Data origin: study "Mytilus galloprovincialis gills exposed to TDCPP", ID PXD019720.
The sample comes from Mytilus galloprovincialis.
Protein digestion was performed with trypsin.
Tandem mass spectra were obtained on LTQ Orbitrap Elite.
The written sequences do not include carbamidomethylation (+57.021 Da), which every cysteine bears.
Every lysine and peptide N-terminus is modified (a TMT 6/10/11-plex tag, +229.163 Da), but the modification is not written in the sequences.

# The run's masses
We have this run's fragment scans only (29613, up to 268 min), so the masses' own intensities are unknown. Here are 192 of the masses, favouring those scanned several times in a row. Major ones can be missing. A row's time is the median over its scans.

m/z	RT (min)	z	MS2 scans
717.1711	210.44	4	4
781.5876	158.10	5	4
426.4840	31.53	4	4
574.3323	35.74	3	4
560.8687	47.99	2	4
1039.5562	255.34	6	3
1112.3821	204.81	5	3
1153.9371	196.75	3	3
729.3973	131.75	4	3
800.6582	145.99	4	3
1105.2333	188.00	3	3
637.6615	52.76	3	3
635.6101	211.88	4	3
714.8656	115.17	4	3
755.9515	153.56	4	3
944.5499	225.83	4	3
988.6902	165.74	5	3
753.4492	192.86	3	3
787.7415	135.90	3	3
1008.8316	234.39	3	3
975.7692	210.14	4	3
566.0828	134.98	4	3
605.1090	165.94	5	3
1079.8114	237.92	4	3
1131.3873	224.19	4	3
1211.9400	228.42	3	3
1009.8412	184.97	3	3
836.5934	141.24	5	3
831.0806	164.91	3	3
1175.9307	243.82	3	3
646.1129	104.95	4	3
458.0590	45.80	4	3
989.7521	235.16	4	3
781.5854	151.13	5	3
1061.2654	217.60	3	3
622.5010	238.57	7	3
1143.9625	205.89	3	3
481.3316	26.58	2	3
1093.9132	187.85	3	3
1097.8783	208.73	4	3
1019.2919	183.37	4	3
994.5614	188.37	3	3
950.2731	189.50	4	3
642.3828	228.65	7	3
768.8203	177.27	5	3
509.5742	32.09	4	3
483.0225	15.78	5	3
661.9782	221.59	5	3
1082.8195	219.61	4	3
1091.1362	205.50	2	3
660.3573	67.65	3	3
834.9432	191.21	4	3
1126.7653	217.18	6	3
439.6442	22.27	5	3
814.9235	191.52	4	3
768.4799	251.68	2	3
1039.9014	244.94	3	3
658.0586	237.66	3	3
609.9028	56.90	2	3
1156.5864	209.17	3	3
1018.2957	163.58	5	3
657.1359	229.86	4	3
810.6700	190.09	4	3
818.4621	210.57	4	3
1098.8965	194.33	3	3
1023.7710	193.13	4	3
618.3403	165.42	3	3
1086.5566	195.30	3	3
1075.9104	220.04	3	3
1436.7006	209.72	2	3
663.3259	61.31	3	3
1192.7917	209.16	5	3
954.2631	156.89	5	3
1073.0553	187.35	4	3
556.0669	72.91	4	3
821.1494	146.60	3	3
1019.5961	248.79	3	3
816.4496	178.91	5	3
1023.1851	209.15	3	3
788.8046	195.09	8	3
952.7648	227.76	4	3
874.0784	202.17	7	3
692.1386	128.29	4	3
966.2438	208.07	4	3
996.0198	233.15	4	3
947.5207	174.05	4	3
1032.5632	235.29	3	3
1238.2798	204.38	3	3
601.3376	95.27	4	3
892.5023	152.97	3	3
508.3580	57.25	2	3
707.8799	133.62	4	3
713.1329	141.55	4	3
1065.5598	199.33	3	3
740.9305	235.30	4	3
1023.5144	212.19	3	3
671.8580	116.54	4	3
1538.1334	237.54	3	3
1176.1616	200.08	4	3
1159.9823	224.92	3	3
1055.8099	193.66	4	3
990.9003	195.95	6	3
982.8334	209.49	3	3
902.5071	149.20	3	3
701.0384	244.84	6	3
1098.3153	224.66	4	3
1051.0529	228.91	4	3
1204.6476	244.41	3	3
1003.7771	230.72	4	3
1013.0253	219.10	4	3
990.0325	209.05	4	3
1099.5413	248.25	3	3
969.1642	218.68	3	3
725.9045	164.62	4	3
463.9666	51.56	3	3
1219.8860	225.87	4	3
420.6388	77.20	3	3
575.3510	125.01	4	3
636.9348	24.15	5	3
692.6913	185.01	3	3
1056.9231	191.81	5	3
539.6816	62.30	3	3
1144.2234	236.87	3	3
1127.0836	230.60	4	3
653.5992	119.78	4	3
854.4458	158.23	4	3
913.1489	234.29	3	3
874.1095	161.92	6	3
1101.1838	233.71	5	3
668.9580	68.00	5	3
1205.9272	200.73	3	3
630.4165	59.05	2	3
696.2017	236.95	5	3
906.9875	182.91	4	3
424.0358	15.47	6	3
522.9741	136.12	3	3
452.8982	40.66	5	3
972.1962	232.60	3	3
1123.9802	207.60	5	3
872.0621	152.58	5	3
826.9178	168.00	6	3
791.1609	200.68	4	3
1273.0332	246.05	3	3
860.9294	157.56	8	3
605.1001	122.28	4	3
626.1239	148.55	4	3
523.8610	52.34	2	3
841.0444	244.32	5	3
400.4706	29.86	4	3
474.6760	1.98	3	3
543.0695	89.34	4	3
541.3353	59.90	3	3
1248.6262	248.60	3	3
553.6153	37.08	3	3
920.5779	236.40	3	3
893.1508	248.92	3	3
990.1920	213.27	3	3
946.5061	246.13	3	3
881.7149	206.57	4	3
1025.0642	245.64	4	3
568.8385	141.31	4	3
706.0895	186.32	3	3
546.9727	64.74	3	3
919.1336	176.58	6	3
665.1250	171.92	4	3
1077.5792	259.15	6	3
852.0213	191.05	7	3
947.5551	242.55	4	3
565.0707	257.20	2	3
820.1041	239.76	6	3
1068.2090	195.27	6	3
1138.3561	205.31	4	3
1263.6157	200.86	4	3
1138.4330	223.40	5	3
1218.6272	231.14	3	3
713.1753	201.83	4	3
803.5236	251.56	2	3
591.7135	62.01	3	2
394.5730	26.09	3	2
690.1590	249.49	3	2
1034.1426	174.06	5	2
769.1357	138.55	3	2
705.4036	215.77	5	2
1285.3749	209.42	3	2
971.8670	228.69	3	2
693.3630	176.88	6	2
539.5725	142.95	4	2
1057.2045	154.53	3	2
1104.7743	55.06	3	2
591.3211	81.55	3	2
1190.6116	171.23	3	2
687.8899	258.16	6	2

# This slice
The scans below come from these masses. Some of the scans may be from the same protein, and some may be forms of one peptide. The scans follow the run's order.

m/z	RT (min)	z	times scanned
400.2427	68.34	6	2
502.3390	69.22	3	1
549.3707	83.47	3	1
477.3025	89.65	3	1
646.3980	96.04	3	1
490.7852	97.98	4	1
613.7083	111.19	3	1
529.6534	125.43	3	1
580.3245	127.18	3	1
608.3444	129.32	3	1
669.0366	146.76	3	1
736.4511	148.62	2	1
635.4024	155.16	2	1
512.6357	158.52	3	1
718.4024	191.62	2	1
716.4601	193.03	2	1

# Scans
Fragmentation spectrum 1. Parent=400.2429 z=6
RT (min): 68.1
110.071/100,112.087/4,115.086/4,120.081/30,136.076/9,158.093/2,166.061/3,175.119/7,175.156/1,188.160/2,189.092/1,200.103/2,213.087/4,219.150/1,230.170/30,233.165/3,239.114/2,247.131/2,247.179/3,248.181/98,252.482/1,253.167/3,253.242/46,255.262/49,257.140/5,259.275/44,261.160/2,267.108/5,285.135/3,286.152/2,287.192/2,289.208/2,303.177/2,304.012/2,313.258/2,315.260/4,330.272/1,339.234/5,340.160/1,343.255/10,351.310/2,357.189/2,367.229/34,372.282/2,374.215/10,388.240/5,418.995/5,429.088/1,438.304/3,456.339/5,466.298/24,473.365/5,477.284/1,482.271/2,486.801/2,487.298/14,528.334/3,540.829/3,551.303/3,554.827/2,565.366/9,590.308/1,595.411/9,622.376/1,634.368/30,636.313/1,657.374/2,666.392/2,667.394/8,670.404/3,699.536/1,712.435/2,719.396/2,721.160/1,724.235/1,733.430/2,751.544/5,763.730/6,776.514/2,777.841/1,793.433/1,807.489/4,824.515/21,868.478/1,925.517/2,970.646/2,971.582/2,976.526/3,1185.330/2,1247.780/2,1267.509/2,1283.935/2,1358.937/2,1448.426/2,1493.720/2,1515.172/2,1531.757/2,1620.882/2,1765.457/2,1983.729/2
Assignments: y1 = 175.119, y2 = 303.177, y3 = 374.215, y4 = 487.298, b1 = 367.229, b5^2+ = 540.829, b8^3+ = 477.284, y1-17 = 158.093, y2-17 = 286.152, y3-17 = 357.189, a1 = 339.234, H immonium = 110.071, R-17 immonium = 112.087, whole tag = 230.170
What it could be:
- HPVKCVHIRNPIIAQR (0.90)

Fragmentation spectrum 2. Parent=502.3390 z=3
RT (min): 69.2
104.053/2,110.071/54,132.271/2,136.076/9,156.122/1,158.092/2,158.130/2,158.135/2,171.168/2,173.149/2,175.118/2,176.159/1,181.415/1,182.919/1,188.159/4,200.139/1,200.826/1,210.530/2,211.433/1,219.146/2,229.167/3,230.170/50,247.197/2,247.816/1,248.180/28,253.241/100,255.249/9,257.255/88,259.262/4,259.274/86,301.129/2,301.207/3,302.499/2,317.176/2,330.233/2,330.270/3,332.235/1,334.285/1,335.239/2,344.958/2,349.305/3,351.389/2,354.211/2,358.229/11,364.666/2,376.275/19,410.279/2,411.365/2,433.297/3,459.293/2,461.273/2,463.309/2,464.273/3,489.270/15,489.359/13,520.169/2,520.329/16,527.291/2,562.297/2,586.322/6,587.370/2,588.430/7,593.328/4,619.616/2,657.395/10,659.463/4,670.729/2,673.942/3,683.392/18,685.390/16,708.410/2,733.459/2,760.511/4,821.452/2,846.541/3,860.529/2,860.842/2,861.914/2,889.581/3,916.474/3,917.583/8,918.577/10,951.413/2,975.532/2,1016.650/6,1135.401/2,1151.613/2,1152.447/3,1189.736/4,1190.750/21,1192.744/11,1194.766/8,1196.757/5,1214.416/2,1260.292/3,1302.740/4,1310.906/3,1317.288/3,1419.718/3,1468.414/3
Assignments: y1 = 376.275, y2 = 489.359, y3 = 588.430, y4 = 659.463, y4^2+ = 330.233, y5 = 760.511, y7 = 918.577, b4 = 846.541, b5 = 917.583, b5^2+ = 459.293, b6 = 1016.650, a5 = 889.581, whole tag = 230.170
What it could be:
- KGTTAVLK (0.90)

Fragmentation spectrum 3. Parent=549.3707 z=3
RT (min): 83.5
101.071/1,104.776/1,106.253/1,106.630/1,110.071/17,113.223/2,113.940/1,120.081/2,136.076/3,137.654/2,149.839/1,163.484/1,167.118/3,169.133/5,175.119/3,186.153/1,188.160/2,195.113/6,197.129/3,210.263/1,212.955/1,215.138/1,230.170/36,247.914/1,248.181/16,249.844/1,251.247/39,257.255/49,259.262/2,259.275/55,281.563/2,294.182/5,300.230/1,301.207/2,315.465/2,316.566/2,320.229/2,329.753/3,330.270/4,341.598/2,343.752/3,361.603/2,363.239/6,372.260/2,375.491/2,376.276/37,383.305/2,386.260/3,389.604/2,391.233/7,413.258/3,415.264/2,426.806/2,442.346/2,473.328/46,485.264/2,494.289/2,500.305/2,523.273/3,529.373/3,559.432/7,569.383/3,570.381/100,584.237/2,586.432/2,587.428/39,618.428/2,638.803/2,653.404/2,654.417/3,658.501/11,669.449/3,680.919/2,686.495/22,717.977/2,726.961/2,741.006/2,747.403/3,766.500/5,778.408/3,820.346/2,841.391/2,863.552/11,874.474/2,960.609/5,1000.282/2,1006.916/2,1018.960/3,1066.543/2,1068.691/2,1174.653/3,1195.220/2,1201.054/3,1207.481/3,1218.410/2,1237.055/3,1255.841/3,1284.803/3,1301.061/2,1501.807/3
Assignments: y1 = 376.276, y2 = 473.328, y3 = 570.381, y4 = 669.449, y5 = 766.500, y6 = 863.552, y7 = 960.609, b1 = 587.428, b2 = 686.495, b2^2+ = 343.752, a1 = 559.432, a2 = 658.501, internal-PP-28 = 167.118, internal-VP-28 = 169.133, internal-PP = 195.113, internal-VP = 197.129, internal-VPP = 294.182, internal-VPPP = 391.233, whole tag = 230.170
What it could be:
- KVPPPVPPK (0.99)

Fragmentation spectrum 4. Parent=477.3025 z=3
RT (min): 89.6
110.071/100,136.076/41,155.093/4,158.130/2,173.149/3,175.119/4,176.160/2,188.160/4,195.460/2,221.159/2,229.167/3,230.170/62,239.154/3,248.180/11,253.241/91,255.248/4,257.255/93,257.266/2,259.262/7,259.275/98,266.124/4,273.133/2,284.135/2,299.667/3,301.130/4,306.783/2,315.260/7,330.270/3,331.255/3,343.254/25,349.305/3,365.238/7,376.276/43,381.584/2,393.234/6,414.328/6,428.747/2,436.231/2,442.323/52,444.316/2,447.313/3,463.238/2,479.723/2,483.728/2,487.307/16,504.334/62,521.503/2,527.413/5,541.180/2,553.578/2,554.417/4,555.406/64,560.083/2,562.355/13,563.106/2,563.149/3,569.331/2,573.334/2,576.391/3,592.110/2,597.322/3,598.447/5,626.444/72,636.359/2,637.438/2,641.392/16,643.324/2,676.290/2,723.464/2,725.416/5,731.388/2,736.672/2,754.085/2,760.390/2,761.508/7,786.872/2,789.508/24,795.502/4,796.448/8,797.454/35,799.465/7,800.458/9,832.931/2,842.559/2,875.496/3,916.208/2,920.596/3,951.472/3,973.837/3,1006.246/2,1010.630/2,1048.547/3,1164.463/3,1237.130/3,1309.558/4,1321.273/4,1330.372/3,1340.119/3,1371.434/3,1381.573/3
Assignments: y1 = 376.276, y2 = 504.334, y3 = 641.392, y5 = 875.496, b1 = 343.254, b2 = 442.323, b3 = 555.406, b4 = 626.444, b5 = 789.508, y2-17 = 487.307, a1 = 315.260, a2 = 414.328, a3 = 527.413, a4 = 598.447, a5 = 761.508, internal-HQ = 266.124, internal-YH-28 = 273.133, internal-YH = 301.130, H immonium = 110.071, Y immonium = 136.076, whole tag = 230.170
What it could be:
- LVIAYHQK (0.99)

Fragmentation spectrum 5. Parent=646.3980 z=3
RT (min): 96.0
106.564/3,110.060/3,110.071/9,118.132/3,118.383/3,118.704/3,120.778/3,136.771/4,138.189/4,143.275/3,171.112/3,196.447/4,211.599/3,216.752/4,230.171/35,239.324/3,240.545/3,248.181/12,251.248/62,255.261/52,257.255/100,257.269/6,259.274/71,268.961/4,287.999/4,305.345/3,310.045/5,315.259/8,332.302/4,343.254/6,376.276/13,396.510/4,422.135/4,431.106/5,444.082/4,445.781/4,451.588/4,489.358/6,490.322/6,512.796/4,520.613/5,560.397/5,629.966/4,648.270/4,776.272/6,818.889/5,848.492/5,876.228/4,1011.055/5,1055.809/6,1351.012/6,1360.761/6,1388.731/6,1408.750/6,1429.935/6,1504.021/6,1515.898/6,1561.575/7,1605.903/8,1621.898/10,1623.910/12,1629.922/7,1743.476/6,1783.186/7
Assignments: y1 = 376.276, y2 = 489.358, y3 = 560.397, b1 = 343.254, b2 = 490.322, b8-17 = 1360.761, a1 = 315.259, whole tag = 230.171
What it could be:
- IFKQNSSNALK (0.90)

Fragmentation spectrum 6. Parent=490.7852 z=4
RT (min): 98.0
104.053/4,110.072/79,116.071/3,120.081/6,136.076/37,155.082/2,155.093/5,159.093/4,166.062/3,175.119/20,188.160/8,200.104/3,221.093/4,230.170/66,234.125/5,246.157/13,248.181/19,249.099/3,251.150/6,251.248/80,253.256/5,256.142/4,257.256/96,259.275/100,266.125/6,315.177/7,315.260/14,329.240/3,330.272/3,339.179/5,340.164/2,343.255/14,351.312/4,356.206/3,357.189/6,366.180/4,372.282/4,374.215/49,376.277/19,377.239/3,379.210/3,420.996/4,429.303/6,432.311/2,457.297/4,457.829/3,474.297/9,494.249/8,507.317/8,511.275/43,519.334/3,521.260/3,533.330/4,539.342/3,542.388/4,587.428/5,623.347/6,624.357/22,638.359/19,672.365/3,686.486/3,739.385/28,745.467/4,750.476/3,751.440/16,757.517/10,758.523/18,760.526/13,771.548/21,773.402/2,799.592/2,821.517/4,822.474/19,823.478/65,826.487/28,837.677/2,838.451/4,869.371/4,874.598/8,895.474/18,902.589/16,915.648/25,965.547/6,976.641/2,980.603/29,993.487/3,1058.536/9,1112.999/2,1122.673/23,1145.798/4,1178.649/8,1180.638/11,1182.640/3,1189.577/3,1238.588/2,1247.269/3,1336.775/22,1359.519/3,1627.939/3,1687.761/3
Assignments: y1 = 175.119, y2 = 246.157, y3 = 374.215, y4 = 511.275, y4^2+ = 256.142, y5 = 624.357, y6 = 739.385, y7 = 838.451, y8 = 895.474, y9 = 1058.536, y10 = 1189.577, b1 = 587.428, b3 = 771.548, b4 = 902.589, b5^2+ = 533.330, b6 = 1122.673, b8 = 1336.775, y3-18 = 356.206, y3-17 = 357.189, y4-17 = 494.249, y9-17^2+ = 521.260, a4 = 874.598, internal-DLH = 366.180, internal-LHQ = 379.210, M immonium = 104.053, H immonium = 110.072, Y immonium = 136.076, whole tag = 230.170
What it could be:
- KLAMYGVDLHQAR (0.99)

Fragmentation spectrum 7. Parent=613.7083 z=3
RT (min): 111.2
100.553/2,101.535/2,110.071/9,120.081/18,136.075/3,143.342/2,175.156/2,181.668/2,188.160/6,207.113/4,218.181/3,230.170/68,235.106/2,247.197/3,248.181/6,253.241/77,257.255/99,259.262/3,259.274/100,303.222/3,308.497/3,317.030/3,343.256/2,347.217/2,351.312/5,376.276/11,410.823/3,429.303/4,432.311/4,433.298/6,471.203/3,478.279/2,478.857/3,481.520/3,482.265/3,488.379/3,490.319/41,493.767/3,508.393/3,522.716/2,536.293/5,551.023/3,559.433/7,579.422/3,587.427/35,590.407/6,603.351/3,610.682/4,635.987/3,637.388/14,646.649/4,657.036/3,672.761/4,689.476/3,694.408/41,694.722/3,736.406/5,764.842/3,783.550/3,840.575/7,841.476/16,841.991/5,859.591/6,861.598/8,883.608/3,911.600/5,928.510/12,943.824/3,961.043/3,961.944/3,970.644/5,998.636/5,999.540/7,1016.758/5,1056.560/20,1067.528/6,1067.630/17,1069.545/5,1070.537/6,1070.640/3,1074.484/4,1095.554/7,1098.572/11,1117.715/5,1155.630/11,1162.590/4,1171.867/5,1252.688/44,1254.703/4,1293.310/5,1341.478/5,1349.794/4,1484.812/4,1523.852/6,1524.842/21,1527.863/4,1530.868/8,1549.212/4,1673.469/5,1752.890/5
Assignments: y1 = 376.276, y2 = 433.298, y3 = 490.319, y4 = 637.388, y5 = 694.408, y6 = 841.476, y7 = 928.510, y8 = 999.540, y9 = 1056.560, y10 = 1155.630, y11 = 1252.688, b1 = 587.427, b3 = 783.550, b4 = 840.575, b5 = 911.600, b6 = 998.636, b9 = 1349.794, a1 = 559.433, a5 = 883.608, a6 = 970.644, F immonium = 120.081, whole tag = 230.170
What it could be:
- KPVGASFGFGGK (0.99)

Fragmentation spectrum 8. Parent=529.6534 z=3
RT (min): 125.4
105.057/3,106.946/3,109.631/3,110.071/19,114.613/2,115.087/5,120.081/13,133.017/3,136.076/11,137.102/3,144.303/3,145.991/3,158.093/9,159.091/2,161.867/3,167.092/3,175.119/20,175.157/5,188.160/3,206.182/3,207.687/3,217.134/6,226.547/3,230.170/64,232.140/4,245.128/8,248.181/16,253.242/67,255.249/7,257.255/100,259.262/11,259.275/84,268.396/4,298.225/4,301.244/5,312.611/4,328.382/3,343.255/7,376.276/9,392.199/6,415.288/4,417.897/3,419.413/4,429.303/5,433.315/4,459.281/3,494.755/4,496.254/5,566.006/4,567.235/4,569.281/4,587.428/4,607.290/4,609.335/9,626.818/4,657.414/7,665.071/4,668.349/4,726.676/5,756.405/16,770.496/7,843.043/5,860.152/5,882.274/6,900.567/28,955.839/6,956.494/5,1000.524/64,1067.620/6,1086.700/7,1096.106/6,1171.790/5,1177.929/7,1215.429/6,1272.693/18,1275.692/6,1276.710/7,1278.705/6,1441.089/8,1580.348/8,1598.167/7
Assignments: y1 = 175.119, y2 = 232.140, y4 = 496.254, y5 = 609.335, y6 = 756.405, y8 = 1000.524, b1 = 587.428, y1-17 = 158.093, F immonium = 120.081, Y immonium = 136.076, whole tag = 230.170
What it could be:
- KPFFLYTGR (0.99)

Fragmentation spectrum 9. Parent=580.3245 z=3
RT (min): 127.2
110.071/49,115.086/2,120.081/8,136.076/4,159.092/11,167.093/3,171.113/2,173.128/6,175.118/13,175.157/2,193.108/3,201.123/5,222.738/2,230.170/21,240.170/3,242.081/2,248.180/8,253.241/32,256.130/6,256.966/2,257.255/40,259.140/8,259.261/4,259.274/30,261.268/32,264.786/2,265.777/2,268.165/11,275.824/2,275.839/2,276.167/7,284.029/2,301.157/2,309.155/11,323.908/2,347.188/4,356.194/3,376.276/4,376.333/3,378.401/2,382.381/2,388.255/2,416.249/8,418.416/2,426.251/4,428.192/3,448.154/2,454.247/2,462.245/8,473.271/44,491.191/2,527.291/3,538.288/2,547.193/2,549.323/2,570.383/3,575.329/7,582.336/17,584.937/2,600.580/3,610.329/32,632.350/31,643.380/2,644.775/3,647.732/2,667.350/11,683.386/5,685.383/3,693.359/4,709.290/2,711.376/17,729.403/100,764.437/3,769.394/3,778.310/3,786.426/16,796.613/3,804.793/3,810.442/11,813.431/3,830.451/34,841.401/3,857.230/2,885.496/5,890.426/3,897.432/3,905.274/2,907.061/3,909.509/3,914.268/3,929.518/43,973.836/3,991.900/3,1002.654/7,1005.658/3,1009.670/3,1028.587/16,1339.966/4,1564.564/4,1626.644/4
Assignments: y1 = 175.118, y2 = 276.167, y3 = 462.245, y4 = 575.329, y5 = 632.350, y6 = 729.403, y7 = 830.451, y8 = 929.518, y9 = 1028.587, b1 = 416.249, b2 = 473.271, b3 = 610.329, b4 = 711.376, b4^2+ = 356.194, b5 = 810.442, b6 = 909.509, y2-17 = 259.140, y7-17 = 813.431, b4-18 = 693.359, b4-18^2+ = 347.188, a1 = 388.255, a3 = 582.336, a4 = 683.386, internal-GI = 171.113, internal-TV-28 = 173.128, internal-TV = 201.123, internal-TPG = 256.130, internal-PGI = 268.165, internal-PGIW = 454.247, H immonium = 110.071, W immonium = 159.092, whole tag = 230.170
What it could be:
- WGHTVVTPGIWTR (0.99)

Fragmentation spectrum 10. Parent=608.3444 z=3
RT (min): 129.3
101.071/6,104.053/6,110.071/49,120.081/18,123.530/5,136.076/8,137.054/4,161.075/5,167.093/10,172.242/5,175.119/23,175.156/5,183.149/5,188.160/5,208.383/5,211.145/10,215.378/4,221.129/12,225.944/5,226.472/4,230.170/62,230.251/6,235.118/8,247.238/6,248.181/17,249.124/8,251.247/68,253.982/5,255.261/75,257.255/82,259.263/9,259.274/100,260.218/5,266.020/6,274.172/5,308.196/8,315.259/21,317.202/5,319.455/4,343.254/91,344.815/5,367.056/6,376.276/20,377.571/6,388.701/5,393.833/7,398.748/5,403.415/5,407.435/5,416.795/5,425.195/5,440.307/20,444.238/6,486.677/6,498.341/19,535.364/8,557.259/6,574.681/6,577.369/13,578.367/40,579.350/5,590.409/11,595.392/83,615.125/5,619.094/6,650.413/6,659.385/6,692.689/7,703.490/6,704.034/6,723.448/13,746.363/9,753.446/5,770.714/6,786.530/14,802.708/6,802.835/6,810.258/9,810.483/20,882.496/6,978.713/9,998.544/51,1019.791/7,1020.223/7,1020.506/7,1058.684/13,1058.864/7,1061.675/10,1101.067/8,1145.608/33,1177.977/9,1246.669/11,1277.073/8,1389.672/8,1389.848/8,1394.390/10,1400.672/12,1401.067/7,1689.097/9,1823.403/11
Assignments: y1 = 175.119, y4 = 498.341, y5 = 595.392, y6 = 723.448, y7 = 810.483, y9 = 998.544, y10 = 1145.608, y11 = 1246.669, b1 = 343.254, b2 = 440.307, b3 = 577.369, b6 = 882.496, y5-17 = 578.367, a1 = 315.259, internal-PPL = 308.196, Q immonium = 101.071, M immonium = 104.053, H immonium = 110.071, F immonium = 120.081, whole tag = 230.170
What it could be:
- IPHTFGMSQPPLIR (0.99)

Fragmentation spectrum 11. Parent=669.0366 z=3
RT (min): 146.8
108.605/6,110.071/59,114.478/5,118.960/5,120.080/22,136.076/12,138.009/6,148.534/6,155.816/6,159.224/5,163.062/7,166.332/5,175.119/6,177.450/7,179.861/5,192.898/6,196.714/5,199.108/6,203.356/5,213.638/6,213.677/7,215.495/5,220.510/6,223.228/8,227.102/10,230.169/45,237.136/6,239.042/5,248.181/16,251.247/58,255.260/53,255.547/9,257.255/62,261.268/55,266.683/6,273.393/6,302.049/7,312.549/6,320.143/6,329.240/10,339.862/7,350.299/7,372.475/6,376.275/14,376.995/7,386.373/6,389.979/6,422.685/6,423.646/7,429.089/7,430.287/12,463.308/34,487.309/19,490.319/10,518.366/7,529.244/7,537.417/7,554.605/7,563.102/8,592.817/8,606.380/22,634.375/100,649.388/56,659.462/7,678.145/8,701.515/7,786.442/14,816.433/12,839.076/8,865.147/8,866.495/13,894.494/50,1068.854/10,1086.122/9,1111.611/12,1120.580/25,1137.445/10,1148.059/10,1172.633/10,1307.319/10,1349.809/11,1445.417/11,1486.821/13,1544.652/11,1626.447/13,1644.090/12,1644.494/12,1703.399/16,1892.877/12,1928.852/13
Assignments: y1 = 376.275, y2 = 463.308, y3 = 649.388, y4 = 786.442, y7 = 1111.611, b1 = 329.240, b2 = 430.287, b3 = 487.309, b4 = 634.375, b6 = 894.494, b8 = 1120.580, a4 = 606.380, a6 = 866.495, H immonium = 110.071, F immonium = 120.080, Y immonium = 136.076, whole tag = 230.169
What it could be:
- VTGFPYPEVHWSK (0.99)

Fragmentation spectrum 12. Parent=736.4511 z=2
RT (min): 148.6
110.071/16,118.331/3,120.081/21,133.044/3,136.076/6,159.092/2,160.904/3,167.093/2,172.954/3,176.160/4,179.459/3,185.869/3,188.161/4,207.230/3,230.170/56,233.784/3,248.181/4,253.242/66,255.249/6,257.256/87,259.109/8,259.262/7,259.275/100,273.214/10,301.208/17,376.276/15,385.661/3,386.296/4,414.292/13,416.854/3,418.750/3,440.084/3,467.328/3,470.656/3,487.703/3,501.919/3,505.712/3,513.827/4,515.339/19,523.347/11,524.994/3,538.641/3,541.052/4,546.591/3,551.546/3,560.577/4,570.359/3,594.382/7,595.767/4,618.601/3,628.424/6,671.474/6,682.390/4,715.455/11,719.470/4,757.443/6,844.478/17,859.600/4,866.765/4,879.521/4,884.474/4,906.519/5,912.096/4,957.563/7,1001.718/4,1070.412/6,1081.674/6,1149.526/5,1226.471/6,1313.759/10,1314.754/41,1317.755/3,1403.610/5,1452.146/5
Assignments: y1 = 376.276, y2 = 523.347, y3 = 594.382, y4 = 757.443, y5 = 844.478, y6 = 957.563, b1 = 301.208, b2 = 414.292, b3 = 515.339, b4 = 628.424, b5 = 715.455, a1 = 273.214, a2 = 386.296, F immonium = 120.081, Y immonium = 136.076, whole tag = 230.170
What it could be:
- AITISYAFK (0.99)

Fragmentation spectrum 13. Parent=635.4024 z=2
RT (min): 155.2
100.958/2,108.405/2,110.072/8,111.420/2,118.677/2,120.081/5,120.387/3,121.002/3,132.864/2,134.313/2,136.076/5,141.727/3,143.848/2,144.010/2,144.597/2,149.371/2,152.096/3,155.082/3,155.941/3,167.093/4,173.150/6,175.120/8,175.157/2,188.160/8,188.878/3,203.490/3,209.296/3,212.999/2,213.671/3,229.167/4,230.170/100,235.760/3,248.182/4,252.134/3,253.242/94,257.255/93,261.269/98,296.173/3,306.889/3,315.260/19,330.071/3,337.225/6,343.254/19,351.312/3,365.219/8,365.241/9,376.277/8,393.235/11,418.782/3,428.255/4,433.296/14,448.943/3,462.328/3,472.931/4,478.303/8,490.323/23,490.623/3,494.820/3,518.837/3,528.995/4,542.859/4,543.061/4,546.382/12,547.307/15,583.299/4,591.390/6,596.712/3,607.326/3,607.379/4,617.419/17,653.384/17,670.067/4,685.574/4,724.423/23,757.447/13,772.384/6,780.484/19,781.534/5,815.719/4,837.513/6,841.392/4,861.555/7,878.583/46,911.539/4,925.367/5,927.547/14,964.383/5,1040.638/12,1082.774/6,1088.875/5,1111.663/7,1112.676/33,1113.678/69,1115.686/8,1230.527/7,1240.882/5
Assignments: y1 = 376.277, y2 = 433.296, y3 = 546.382, y4 = 617.419, y5 = 780.484, y6 = 927.547, b1 = 343.254, b2 = 490.323, b3 = 653.384, b4 = 724.423, b5 = 837.513, a1 = 315.260, a2 = 462.328, F immonium = 120.081, Y immonium = 136.076, whole tag = 230.170
What it could be:
- LFYALGK (0.99)

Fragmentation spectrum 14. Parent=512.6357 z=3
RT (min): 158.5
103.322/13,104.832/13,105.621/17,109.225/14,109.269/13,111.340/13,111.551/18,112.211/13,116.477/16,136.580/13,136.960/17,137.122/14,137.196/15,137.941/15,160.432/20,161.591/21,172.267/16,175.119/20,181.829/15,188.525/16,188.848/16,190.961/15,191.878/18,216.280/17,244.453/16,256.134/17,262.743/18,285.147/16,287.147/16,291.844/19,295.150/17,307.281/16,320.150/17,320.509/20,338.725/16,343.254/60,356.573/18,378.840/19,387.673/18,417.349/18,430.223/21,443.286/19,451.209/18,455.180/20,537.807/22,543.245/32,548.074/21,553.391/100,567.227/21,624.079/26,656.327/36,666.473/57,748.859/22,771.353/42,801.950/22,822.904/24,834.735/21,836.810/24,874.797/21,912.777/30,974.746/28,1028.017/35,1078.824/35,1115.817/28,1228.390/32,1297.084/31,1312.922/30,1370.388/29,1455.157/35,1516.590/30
Assignments: y1 = 175.119, y5 = 656.327, y6 = 771.353, b1 = 343.254, b3 = 553.391, b4 = 666.473, y2-17 = 295.150, y3-17 = 455.180, y5-17^2+ = 320.150
What it could be:
- LPLLVDAICHR (0.99)

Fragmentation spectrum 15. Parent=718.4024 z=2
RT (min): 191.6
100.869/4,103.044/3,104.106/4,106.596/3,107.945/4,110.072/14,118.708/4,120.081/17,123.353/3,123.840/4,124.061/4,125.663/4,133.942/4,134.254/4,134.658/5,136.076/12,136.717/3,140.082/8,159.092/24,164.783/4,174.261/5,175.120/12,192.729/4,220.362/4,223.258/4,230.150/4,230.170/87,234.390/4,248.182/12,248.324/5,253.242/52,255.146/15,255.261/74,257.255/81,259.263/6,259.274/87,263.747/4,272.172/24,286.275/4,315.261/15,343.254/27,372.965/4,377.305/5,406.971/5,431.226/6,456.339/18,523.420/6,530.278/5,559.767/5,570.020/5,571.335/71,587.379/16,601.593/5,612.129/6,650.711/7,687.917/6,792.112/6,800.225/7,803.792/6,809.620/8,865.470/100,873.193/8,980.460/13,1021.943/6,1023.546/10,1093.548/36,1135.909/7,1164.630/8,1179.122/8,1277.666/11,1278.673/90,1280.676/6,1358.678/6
Assignments: y1 = 175.120, y2 = 272.172, y4 = 571.335, y7 = 980.460, y8 = 1093.548, b1 = 343.254, b2 = 456.339, b3 = 587.379, b5 = 865.470, b7 = 1164.630, y2-17 = 255.146, a1 = 315.261, Y immonium = 136.076, W immonium = 159.092, whole tag = 230.170
What it could be:
- IIMYDWLPR (0.99)

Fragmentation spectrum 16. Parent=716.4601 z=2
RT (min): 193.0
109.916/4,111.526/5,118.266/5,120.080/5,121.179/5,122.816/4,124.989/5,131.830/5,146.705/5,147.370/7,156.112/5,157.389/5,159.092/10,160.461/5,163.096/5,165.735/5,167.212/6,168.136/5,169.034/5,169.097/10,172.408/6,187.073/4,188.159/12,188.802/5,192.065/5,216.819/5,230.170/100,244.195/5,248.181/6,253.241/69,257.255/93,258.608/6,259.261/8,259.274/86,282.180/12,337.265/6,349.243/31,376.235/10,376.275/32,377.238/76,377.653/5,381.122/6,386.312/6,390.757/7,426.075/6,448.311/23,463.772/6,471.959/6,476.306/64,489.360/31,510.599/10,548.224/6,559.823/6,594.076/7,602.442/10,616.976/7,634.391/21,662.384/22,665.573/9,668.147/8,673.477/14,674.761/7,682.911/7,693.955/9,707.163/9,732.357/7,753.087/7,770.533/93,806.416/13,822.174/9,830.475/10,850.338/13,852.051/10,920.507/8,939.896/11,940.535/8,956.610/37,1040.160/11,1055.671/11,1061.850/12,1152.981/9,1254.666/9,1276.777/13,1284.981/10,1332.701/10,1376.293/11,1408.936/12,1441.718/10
Assignments: y1 = 376.275, y2 = 489.360, y3 = 602.442, y4 = 673.477, y5 = 770.533, y6 = 956.610, y7 = 1055.671, b1 = 377.238, b2 = 476.306, b3 = 662.384, b5 = 830.475, a1 = 349.243, a2 = 448.311, a3 = 634.391, internal-PAI = 282.180, F immonium = 120.080, W immonium = 159.092, whole tag = 230.170
What it could be:
- FVWPAILK (0.99)

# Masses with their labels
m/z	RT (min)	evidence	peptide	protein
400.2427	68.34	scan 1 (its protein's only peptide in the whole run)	HPVKCVHIRNPIIAQR	Integrase catalytic domain-containing protein (A0A8B6FAE8) (rests on one peptide)
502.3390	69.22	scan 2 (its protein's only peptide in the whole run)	KGTTAVLK	Proteasome subunit beta (A0A8B6G181) (rests on one peptide)
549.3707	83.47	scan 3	KVPPPVPPK	Erythrocyte membrane protein band 4.1 (A0A8B6FT17)
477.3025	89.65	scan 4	LVIAYHQK	NAD(P)H oxidase (H2O2-forming) (A0A8B6GX76)
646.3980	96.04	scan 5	IFKQNSSNALK	S-methyl-5'-thioadenosine phosphorylase (A0A8B6EJH7)
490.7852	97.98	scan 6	KLAMYGVDLHQAR	Erythrocyte membrane protein band 4.1 (A0A8B6FT17)
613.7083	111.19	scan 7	KPVGASFGFGGK	Protein transport protein Sec31A (A0A8B6DRZ8)
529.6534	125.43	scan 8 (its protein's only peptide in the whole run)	KPFFLYTGR	Tryptophan--tRNA ligase, cytoplasmic (A0A8B6D767) (rests on one peptide)
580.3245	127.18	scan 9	WGHTVVTPGIWTR	NAD(P)H oxidase (H2O2-forming) (A0A8B6GX76)
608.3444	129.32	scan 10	IPHTFGMSQPPLIR	Poly [ADP-ribose] polymerase (A0A8B6HEG2)
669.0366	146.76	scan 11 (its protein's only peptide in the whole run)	VTGFPYPEVHWSK	Ig-like domain-containing protein (A0A8B6C7W9) (rests on one peptide)
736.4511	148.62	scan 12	AITISYAFK	Splicing factor 3B subunit 4 (A0A8B6EP51)
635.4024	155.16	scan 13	LFYALGK	Protein transport protein Sec31A (A0A8B6DRZ8)
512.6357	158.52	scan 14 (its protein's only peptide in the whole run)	LPLLVDAICHR	Neuronal guanine nucleotide exchange factor (A0A8B6H6B5) (rests on one peptide)
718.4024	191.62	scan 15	IIMYDWLPR	NAD(P)H oxidase (H2O2-forming) (A0A8B6GX76)
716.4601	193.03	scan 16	FVWPAILK	Erythrocyte membrane protein band 4.1 (A0A8B6FT17)

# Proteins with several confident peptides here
- Scans 3, 6 and 16: 3 peptides of Erythrocyte membrane protein band 4.1 (MGAL_10B088101, A0A8B6FT17). These scans cover residues 378-390, 418-425 and 924-932 of its 1012 residues.
- Scans 4, 9 and 15: 3 peptides of NAD(P)H oxidase (H2O2-forming) (MGAL_10B090349, A0A8B6GX76). These scans cover residues 283-299 and 354-366 of its 1571 residues.
- Scans 7 and 13: 2 peptides of Protein transport protein Sec31A (MGAL_10B003759, A0A8B6DRZ8). These scans cover residues 383-394 and 797-803 of its 1243 residues.